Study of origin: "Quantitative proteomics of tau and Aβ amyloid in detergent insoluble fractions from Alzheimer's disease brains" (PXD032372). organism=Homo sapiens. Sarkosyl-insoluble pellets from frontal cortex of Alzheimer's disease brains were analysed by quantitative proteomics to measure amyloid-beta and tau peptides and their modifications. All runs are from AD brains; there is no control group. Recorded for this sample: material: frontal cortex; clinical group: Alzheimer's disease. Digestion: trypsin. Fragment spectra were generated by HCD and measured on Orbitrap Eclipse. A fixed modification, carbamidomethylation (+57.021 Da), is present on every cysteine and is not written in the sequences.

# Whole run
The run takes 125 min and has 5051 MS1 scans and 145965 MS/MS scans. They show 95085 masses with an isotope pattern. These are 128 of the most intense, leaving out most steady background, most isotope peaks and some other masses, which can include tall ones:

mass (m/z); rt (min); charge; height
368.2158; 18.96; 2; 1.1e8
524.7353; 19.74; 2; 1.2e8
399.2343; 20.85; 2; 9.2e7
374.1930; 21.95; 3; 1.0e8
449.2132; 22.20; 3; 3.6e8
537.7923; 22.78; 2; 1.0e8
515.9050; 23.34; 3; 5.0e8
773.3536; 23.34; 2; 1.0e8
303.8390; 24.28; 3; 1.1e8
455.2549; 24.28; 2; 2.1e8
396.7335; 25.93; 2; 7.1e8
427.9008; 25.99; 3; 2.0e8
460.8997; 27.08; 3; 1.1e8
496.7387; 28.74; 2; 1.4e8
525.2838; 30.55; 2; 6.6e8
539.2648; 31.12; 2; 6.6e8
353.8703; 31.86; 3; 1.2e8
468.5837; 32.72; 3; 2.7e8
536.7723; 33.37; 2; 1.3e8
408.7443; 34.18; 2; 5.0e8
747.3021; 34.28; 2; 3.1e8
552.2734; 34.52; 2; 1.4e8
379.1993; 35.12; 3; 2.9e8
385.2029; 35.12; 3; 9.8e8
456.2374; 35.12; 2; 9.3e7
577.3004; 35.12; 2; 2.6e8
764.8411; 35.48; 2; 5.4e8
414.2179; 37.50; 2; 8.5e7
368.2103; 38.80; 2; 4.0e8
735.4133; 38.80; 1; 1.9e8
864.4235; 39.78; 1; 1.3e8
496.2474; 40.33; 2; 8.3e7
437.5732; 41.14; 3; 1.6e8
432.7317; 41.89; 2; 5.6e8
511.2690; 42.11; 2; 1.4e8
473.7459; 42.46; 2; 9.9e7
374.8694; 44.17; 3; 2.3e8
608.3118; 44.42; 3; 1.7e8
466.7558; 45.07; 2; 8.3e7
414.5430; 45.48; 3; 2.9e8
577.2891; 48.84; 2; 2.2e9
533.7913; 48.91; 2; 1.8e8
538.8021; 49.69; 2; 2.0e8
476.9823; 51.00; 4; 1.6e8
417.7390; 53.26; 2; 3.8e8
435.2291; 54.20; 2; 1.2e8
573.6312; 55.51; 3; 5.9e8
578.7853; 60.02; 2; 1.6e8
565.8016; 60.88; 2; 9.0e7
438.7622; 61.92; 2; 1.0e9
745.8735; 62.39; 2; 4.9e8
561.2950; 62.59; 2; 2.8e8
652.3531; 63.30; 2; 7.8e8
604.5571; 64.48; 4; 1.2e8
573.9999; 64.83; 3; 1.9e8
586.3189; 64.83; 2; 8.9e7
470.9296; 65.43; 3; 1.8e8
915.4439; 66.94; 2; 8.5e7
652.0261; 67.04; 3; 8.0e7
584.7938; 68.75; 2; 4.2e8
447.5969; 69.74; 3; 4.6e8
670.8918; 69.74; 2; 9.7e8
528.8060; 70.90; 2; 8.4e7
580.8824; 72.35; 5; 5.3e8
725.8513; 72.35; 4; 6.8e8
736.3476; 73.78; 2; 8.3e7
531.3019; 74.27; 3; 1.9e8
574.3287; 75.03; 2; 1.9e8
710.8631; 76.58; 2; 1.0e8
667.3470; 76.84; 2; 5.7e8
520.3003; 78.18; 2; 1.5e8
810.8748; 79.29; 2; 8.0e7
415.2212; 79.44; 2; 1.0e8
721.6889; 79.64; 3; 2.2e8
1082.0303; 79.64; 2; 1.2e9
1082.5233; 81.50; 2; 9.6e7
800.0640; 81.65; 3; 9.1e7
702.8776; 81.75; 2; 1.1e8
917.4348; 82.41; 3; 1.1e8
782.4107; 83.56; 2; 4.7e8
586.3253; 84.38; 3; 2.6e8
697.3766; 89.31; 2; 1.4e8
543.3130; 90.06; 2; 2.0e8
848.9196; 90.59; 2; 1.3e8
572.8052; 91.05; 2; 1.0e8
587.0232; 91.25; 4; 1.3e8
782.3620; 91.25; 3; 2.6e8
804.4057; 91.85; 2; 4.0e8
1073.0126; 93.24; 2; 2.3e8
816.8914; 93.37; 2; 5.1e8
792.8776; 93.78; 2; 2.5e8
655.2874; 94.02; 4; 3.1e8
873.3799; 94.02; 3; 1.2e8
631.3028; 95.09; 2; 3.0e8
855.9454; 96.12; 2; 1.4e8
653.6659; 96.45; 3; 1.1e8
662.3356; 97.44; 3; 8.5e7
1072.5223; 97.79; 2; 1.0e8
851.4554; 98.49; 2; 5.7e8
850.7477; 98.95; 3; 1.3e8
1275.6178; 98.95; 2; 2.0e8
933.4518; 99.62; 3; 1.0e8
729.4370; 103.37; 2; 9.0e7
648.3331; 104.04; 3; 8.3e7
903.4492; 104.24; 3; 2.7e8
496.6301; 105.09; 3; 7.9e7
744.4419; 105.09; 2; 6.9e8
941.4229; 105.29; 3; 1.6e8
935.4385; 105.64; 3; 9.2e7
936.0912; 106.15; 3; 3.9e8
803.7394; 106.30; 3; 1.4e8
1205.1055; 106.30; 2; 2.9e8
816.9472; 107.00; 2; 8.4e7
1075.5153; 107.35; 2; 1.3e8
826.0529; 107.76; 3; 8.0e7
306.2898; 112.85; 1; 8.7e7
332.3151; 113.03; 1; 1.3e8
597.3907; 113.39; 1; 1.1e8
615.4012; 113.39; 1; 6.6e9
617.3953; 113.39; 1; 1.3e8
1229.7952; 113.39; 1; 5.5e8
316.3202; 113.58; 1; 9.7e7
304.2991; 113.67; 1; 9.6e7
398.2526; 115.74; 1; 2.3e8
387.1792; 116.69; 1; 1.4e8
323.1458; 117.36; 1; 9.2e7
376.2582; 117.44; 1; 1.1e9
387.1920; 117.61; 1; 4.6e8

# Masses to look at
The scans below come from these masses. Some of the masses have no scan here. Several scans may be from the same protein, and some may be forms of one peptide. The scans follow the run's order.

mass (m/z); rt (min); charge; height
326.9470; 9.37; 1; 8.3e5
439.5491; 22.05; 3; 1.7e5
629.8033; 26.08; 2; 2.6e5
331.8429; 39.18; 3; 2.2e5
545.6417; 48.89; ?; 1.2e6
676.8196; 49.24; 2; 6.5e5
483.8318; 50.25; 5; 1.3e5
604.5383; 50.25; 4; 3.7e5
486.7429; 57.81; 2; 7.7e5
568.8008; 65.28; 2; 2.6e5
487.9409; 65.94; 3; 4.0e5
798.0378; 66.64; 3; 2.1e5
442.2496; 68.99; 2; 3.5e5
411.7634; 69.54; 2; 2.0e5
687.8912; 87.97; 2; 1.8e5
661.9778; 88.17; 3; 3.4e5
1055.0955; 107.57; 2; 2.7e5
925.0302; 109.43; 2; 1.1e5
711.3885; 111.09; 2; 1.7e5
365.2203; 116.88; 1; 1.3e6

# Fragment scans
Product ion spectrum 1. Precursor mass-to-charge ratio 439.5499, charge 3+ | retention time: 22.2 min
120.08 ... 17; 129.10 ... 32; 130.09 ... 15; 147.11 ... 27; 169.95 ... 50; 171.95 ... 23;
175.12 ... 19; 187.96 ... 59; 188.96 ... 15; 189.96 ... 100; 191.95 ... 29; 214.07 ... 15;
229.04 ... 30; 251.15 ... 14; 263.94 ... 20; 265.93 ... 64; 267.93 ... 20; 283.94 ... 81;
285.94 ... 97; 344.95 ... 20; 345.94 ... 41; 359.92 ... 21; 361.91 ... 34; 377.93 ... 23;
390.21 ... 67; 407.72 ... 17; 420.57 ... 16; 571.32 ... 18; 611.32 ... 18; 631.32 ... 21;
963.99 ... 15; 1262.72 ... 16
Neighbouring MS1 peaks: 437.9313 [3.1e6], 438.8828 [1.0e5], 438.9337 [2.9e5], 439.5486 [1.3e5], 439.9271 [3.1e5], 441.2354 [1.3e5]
Ion assignments: no assignments
Shortlist: unassigned

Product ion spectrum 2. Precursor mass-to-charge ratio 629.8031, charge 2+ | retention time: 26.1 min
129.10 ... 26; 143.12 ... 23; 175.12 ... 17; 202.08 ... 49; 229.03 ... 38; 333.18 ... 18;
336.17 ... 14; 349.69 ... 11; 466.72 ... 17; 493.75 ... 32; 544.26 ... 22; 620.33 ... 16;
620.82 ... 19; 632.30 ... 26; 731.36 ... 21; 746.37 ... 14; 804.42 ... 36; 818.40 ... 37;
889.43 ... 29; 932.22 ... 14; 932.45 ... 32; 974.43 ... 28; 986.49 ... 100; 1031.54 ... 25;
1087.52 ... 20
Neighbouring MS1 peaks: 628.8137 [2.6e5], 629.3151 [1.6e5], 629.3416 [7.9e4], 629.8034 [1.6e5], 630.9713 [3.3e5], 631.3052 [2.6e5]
Ion assignments: 175.12 y(1) | 333.18 y(3) | 632.30 y(6) | 731.36 y(7) | 818.40 y(8) | 889.43 y(9) | 986.49 y(10) | 493.75 y(10)++ | 202.08 b(2)
Shortlist: {"NSAPASVSPDGTR": "near certain"}
From: Dedicator of cytokinesis protein 4 (DOCK4, Q8N1I0)

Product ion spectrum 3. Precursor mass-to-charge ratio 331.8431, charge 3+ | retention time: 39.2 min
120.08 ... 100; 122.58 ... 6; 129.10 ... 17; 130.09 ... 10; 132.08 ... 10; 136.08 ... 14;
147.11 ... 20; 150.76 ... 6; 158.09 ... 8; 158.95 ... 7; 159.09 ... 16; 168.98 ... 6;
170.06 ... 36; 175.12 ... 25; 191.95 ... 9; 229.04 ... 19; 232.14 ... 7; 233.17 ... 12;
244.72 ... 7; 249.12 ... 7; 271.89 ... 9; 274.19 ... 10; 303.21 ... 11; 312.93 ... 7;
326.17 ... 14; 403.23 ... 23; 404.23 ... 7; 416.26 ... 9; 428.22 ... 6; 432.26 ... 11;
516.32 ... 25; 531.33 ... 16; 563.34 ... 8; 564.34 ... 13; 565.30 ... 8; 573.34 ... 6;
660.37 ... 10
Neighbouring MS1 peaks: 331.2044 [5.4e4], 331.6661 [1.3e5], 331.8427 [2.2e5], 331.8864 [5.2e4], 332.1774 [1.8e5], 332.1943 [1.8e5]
Ion assignments: 175.12 y(1) | 303.21 y(2) | 432.26 y(3) | 531.33 y(4) | 660.37 y(5) | 404.23 y(6)++ | 158.09 y(1)-NH3 | 326.17 precursor-NH3+++ | 120.08 immonium F | 159.09 immonium W
Shortlist: {"WFEVEKR": "near certain"}
From: Dedicator of cytokinesis protein 4 (DOCK4, Q8N1I0)

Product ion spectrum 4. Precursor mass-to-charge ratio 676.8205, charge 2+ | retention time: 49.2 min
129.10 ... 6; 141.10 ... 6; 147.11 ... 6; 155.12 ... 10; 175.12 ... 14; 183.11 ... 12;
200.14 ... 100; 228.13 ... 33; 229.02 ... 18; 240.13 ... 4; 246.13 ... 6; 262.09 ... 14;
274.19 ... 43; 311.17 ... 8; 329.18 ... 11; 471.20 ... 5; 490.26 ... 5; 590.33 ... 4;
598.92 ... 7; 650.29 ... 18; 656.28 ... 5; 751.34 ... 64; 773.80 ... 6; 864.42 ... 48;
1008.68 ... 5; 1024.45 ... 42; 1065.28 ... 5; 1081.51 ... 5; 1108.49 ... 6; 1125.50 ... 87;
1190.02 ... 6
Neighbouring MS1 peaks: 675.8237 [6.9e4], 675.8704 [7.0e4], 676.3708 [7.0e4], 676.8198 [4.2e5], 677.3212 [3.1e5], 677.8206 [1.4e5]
Ion assignments: 175.12 y(1) | 274.19 y(2) | 490.26 y(4) | 650.29 y(5) | 751.34 y(6) | 864.42 y(7) | 1024.45 y(8) | 1125.50 y(9) | 228.13 b(2) | 329.18 b(3) | 311.17 b(3)-H2O | 471.20 b(4)-H2O | 200.14 a(2) | 262.09 int. TC
Shortlist: {"NITCITCTDVR": "near certain"}
From: E3 ubiquitin-protein ligase parkin (PRKN, O60260)

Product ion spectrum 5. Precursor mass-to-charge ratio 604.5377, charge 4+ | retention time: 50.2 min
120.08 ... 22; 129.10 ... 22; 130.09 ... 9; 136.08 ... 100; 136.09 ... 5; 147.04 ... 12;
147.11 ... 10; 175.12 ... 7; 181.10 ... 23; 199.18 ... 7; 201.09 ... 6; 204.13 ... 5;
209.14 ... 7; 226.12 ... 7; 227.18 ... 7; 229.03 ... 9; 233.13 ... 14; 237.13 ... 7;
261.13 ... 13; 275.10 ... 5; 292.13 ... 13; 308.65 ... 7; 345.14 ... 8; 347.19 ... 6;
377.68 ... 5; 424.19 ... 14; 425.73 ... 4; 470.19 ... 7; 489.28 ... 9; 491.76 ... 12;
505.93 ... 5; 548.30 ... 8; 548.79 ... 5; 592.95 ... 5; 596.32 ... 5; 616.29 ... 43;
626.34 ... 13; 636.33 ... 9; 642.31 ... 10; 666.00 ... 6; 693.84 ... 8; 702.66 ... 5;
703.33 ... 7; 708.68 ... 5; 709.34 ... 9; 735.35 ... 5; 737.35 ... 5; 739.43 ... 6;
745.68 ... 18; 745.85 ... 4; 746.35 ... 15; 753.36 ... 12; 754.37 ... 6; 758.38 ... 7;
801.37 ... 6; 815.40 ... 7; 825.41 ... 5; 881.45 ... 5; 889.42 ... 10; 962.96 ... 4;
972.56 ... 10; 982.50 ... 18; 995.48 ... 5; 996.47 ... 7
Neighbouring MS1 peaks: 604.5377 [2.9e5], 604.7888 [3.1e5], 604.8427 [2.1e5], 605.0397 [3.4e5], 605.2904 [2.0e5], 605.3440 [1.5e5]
Ion assignments: 147.11 y(1) | 347.19 y(3) | 616.29 y(6) | 308.65 y(6)++ | 753.36 y(7) | 881.45 y(8) | 995.48 y(9) | 636.33 y(11)++ | 693.84 y(12)++ | 815.40 y(14)++ | 592.95 y(15)+++ | 708.68 y(18)+++ | 292.13 b(2) | 129.10 y(1)-H2O | 130.09 y(1)-NH3 | 735.35 y(7)-H2O | 275.10 b(2)-NH3 | 201.09 int. EA | 470.19 int. PGDAE | 120.08 immonium F | 136.08 immonium Y
Shortlist: {"YQEAFFDKDYINKHPGDAEK": "near certain"}
From: Dedicator of cytokinesis protein 3 (DOCK3, Q8IZD9)

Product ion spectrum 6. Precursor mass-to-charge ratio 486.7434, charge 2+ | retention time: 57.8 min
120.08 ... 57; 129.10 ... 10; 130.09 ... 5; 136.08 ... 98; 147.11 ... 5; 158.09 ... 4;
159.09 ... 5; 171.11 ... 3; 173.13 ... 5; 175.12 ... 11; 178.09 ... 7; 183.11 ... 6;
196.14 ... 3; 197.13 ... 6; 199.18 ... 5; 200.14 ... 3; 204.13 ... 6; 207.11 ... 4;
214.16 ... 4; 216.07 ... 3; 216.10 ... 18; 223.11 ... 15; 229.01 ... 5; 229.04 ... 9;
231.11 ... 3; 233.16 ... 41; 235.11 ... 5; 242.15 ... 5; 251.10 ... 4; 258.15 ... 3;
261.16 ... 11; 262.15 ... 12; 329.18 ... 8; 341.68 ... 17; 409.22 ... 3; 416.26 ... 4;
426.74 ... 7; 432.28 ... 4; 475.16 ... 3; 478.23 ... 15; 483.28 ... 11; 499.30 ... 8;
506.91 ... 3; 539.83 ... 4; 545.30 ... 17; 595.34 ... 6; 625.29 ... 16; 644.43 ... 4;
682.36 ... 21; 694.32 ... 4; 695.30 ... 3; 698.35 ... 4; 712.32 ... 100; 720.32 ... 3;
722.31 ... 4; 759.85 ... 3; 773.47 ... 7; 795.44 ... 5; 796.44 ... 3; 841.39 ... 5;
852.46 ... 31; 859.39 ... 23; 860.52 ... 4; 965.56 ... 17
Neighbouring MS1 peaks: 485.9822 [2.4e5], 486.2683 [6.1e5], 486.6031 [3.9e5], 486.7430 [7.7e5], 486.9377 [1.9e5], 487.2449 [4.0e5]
Ion assignments: 175.12 y(1) | 262.15 y(2) | 478.23 y(4) | 625.29 y(5) | 712.32 y(6) | 859.39 y(7) | 261.16 b(2) | 158.09 y(1)-NH3 | 694.32 y(6)-H2O | 695.30 y(6)-NH3 | 233.16 a(2) | 207.11 int. FS-CO | 235.11 int. FS | 120.08 immonium F
Shortlist: {"LFSFSESR": "near certain"}
From: Dedicator of cytokinesis protein 3 (DOCK3, Q8IZD9)
Likely interfering peptide: YSQLLGLHEQLR, 3+, precursor 486.27. Ions: 251.10 b(2) | 416.26 y(3) | 545.30 y(4) | 682.36 y(5) | 795.44 y(6) | 852.46 y(7) | 965.56 y(8)

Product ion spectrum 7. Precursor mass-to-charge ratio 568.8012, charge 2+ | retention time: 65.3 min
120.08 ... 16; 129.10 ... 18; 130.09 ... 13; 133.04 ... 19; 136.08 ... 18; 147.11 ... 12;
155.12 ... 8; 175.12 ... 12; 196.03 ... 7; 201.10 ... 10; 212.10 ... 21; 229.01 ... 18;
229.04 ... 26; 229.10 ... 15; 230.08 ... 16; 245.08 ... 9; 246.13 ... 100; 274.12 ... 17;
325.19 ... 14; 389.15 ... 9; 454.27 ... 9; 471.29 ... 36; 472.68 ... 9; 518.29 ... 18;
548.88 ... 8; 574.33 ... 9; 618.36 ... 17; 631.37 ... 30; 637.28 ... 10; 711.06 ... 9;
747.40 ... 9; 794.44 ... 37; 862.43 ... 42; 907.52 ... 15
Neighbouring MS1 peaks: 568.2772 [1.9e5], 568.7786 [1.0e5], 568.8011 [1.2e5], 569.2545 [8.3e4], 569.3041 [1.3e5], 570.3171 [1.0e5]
Ion assignments: 175.12 y(1) | 518.29 y(4) | 631.37 y(5) | 794.44 y(6) | 907.52 y(7) | 454.27 y(7)++ | 230.08 b(2) | 136.08 immonium Y
Shortlist: {"NDLYITIER": "near certain"}
From: Dedicator of cytokinesis protein 4 (DOCK4, Q8N1I0)

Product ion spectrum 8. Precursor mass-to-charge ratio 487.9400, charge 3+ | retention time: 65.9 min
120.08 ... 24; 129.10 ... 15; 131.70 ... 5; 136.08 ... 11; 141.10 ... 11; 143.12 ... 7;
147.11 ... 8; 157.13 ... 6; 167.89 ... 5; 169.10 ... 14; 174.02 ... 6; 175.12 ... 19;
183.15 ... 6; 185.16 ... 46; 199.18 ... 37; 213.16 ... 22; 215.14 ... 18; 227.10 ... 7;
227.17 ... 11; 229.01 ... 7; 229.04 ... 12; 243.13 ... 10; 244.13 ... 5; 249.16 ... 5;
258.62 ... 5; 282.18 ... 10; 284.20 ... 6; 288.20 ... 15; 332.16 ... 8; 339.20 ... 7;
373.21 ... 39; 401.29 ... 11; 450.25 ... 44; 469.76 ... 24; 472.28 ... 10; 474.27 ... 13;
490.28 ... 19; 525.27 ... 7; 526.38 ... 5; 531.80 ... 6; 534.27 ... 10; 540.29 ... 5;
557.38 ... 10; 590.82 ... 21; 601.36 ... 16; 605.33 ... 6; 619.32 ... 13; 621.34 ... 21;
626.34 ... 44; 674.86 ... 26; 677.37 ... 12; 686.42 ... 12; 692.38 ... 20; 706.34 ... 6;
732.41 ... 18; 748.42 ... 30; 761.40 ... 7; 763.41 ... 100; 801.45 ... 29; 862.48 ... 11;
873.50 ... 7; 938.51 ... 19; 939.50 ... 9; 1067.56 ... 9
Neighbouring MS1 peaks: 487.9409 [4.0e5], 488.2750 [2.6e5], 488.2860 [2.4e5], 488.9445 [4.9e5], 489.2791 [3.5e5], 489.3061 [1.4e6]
Ion assignments: 175.12 y(1) | 288.20 y(2) | 401.29 y(3) | 557.38 y(5) | 686.42 y(6) | 801.45 y(7) | 938.51 y(8) | 469.76 y(8)++ | 534.27 y(9)++ | 590.82 y(10)++ | 626.34 y(11)++ | 674.86 y(12)++ | 450.25 y(12)+++ | 282.18 b(3) | 525.27 y(9)-H2O++ | 183.15 a(2)
Shortlist: {"LPALEHDEGVLLR": "near certain"}
From: Dedicator of cytokinesis protein 3 (DOCK3, Q8IZD9)
Likely interfering peptide: LVAAFGELR, 2+, precursor 488.29. Ions: 213.16 b(2) | 284.20 b(3) | 474.27 y(4) | 621.34 y(5) | 763.41 y(7) | 862.48 y(8)

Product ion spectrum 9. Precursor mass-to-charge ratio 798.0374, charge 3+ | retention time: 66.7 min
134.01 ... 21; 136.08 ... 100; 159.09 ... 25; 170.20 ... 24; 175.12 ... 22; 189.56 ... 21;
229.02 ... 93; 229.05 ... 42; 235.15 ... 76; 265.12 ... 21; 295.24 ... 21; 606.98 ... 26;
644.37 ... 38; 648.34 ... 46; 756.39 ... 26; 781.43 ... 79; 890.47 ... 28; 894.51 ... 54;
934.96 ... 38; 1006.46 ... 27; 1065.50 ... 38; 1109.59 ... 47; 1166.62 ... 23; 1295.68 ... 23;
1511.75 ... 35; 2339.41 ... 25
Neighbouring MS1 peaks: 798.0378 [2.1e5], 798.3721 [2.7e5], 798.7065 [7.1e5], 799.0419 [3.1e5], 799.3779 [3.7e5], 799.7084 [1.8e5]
Ion assignments: 175.12 y(1) | 644.37 y(5) | 781.43 y(6) | 894.51 y(7) | 1109.59 y(9) | 1295.68 y(10) | 648.34 y(10)++ | 1511.75 y(12) | 756.39 y(12)++ | 934.96 y(15)++ | 1065.50 y(17)++ | 1006.46 y(16)-NH3++ | 235.15 a(2) | 265.12 int. YT | 136.08 immonium Y | 159.09 immonium W
Shortlist: {"VYTCNNESEWSQIHENIIR": "near certain"}
From: Dedicator of cytokinesis protein 3 (DOCK3, Q8IZD9)

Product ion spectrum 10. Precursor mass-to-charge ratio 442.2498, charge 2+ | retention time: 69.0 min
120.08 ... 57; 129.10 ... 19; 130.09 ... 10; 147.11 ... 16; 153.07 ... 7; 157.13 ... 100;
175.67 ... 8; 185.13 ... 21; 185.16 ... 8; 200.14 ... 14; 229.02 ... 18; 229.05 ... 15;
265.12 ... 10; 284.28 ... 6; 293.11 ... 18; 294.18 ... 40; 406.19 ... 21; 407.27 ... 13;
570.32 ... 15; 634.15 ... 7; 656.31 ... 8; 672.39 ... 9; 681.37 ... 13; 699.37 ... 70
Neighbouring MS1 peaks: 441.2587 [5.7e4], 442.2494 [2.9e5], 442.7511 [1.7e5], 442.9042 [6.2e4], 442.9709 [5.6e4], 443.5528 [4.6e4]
Ion assignments: 147.11 y(1) | 294.18 y(2) | 407.27 y(3) | 570.32 y(4) | 699.37 y(5) | 185.13 b(2) | 129.10 y(1)-H2O | 130.09 y(1)-NH3 | 681.37 y(5)-H2O | 157.13 a(2) | 265.12 int. EY-CO | 293.11 int. EY | 406.19 int. LEY | 120.08 immonium F
Shortlist: {"ALEYLFK": "near certain"}
From: Dedicator of cytokinesis protein 3 (DOCK3, Q8IZD9)

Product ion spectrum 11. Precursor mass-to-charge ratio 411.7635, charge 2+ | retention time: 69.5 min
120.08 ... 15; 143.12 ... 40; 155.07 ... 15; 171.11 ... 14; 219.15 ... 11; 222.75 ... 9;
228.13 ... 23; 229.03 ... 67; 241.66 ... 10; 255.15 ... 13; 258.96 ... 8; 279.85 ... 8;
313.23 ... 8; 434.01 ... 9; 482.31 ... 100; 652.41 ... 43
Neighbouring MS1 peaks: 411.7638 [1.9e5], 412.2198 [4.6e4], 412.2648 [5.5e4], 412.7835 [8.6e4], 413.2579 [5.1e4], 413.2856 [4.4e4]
Ion assignments: 482.31 y(4) | 241.66 y(4)++ | 652.41 y(6) | 171.11 b(2) | 228.13 b(3) | 255.15 y(2)-NH3 | 143.12 a(2)
Shortlist: {"GLGLPLPR": "very likely"}
From: Intraflagellar transport protein 140 homolog (IFT140, Q96RY7)

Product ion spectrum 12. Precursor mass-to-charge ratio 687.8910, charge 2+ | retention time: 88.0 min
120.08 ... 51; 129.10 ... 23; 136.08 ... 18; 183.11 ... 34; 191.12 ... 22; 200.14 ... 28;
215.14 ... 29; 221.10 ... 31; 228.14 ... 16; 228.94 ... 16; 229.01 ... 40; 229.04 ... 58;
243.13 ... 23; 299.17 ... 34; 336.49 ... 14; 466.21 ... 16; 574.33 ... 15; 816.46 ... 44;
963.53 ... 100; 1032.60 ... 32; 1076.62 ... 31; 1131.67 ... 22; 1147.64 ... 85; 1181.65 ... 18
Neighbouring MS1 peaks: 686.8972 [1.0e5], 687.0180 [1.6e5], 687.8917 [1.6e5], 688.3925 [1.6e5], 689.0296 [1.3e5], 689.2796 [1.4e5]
Ion assignments: 574.33 y(6) | 816.46 y(8) | 963.53 y(9) | 1076.62 y(10) | 1147.64 y(11) | 228.14 b(2) | 299.17 b(3) | 200.14 a(2) | 120.08 immonium F
Shortlist: {"QVAIFELSGAAIR": "very likely"}
From: Intraflagellar transport protein 140 homolog (IFT140, Q96RY7)

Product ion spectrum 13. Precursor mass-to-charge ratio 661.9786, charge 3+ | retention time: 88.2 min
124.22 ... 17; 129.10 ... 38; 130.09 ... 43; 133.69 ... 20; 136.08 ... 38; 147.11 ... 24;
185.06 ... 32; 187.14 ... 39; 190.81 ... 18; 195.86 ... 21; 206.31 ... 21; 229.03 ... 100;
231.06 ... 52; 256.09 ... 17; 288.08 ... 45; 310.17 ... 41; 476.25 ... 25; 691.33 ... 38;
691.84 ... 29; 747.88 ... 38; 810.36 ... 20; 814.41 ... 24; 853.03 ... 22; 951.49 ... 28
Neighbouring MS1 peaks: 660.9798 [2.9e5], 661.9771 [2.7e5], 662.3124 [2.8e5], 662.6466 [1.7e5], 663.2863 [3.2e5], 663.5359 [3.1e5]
Ion assignments: 147.11 y(1) | 310.17 y(2) | 951.49 y(7) | 476.25 y(7)++ | 691.33 y(11)++ | 747.88 y(12)++ | 231.06 b(2) | 288.08 b(3) | 129.10 y(1)-H2O | 130.09 y(1)-NH3 | 136.08 immonium Y
Shortlist: {"DDGTTLSDDIHELYVYK": "very likely"}
From: Dedicator of cytokinesis protein 3 (DOCK3, Q8IZD9)

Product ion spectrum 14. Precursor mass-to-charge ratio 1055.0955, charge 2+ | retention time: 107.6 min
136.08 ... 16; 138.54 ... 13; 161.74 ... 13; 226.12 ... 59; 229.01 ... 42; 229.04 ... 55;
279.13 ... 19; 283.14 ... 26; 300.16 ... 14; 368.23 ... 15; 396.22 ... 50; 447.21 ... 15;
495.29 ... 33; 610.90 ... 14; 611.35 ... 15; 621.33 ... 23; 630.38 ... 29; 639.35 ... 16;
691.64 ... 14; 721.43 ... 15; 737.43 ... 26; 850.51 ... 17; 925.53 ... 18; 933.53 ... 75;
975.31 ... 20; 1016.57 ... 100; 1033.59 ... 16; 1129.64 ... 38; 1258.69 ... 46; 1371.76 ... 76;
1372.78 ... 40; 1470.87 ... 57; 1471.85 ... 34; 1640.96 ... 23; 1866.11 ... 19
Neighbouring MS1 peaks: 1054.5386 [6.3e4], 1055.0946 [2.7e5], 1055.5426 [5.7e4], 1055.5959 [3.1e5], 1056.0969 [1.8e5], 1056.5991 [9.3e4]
Ion assignments: 630.38 y(5) | 1016.57 y(9) | 1129.64 y(10) | 1258.69 y(11) | 1371.76 y(12) | 1640.96 y(15) | 933.53 y(17)++ | 639.35 b(7) | 226.12 b(3)-H2O | 621.33 b(7)-H2O | 611.35 a(7) | 283.14 int. PQG | 396.22 int. PQGL | 495.29 int. PQGLV
Shortlist: {"GSVPQGLVLEIGETVQILEK": "very likely"}
From: Dedicator of cytokinesis protein 3 (DOCK3, Q8IZD9)

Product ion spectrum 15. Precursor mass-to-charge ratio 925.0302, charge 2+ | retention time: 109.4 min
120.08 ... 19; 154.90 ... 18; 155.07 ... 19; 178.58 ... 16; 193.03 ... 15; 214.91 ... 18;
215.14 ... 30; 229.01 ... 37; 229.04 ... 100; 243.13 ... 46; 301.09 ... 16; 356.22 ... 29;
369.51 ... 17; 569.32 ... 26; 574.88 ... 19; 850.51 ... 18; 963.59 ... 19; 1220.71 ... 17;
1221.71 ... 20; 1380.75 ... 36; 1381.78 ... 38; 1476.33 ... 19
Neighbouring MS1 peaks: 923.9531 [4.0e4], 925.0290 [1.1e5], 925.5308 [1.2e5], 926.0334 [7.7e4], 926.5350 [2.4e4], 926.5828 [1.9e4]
Ion assignments: 850.51 y(8) | 963.59 y(9) | 1220.71 y(12) | 1380.75 y(13) | 243.13 b(2) | 356.22 b(3) | 215.14 a(2) | 120.08 immonium F | 1221.71 y(12) isotope
Shortlist: {"ELLICSGILGSIFSIVK": "very likely"}
From: Dedicator of cytokinesis protein 3 (DOCK3, Q8IZD9)

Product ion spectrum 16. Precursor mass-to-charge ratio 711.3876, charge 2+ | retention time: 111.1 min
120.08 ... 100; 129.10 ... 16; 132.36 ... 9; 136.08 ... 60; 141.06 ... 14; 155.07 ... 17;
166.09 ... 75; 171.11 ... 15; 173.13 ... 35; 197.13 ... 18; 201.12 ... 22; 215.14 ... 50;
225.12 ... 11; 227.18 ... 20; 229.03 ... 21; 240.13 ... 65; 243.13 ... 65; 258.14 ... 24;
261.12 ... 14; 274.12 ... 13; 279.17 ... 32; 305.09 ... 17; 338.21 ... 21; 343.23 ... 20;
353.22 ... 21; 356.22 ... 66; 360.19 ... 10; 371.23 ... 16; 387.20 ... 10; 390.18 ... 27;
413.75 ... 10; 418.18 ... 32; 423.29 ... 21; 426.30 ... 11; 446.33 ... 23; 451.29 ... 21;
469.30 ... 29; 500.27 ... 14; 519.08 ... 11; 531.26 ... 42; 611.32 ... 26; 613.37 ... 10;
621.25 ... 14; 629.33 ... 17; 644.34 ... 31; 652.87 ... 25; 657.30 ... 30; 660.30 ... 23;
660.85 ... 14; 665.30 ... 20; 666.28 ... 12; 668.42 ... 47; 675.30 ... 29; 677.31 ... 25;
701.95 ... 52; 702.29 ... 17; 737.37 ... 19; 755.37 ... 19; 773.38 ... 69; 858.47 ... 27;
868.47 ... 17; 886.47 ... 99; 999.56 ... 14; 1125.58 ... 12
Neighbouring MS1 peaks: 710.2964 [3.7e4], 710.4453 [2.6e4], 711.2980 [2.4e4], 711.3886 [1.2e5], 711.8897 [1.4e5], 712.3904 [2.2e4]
Ion assignments: 166.09 y(1) | 279.17 y(2) | 243.13 b(2) | 356.22 b(3) | 469.30 b(4) | 629.33 b(5) | 773.38 b(7) | 886.47 b(8) | 999.56 b(9) | 225.12 b(2)-H2O | 338.21 b(3)-H2O | 451.29 b(4)-H2O | 611.32 b(5)-H2O | 755.37 b(7)-H2O | 868.47 b(8)-H2O | 1125.58 b(11)-H2O | 215.14 a(2) | 858.47 a(8) | 171.11 int. GI | 173.13 int. SI-CO | 201.12 int. SI | 227.18 int. LL | 240.13 int. SGI-H2O | 258.14 int. SGI | 274.12 int. IC | 305.09 int. CSG | 371.23 int. SGIL | 387.20 int. LIC | 418.18 int. ICSG | 120.08 immonium F
Shortlist: {"ELLICSGILGSIF": "near certain"}
From: Dedicator of cytokinesis protein 3 (DOCK3, Q8IZD9)

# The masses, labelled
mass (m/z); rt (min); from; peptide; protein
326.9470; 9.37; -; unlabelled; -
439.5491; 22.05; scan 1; unlabelled; -
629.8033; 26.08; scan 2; NSAPASVSPDGTR; DOCK4
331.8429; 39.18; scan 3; WFEVEKR; DOCK4
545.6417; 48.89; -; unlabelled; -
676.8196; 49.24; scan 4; NITCITCTDVR; PRKN
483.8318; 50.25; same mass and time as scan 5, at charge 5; YQEAFFDKDYINKHPGDAEK; DOCK3
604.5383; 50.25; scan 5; YQEAFFDKDYINKHPGDAEK; DOCK3
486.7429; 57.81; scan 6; LFSFSESR; DOCK3
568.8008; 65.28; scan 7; NDLYITIER; DOCK4
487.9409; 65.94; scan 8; LPALEHDEGVLLR; DOCK3
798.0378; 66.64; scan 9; VYTCNNESEWSQIHENIIR; DOCK3
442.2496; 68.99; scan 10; ALEYLFK; DOCK3
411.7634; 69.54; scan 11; GLGLPLPR; IFT140
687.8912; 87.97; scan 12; QVAIFELSGAAIR; IFT140
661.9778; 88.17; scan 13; DDGTTLSDDIHELYVYK; DOCK3
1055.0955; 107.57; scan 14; GSVPQGLVLEIGETVQILEK; DOCK3
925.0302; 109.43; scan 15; ELLICSGILGSIFSIVK; DOCK3
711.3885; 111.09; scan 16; ELLICSGILGSIF; DOCK3
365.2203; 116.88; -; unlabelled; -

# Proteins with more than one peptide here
- Scans 2, 3 and 7: 3 peptides of Dedicator of cytokinesis protein 4 (DOCK4, Q8N1I0). These scans cover residues 402-410, 1455-1461 and 1613-1625 of its 1966 residues.
- Scans 5, 6, 8, 9, 10, 13, 14, 15 and 16: 9 peptides of Dedicator of cytokinesis protein 3 (DOCK3, Q8IZD9). These scans cover residues 19-38, 344-362, 533-549, 729-735, 845-852, 872-888, 1559-1578 and 1982-1994 of its 2030 residues.
- Scans 11 and 12: 2 peptides of Intraflagellar transport protein 140 homolog (IFT140, Q96RY7). These scans cover residues 463-475 and 1426-1433 of its 1462 residues.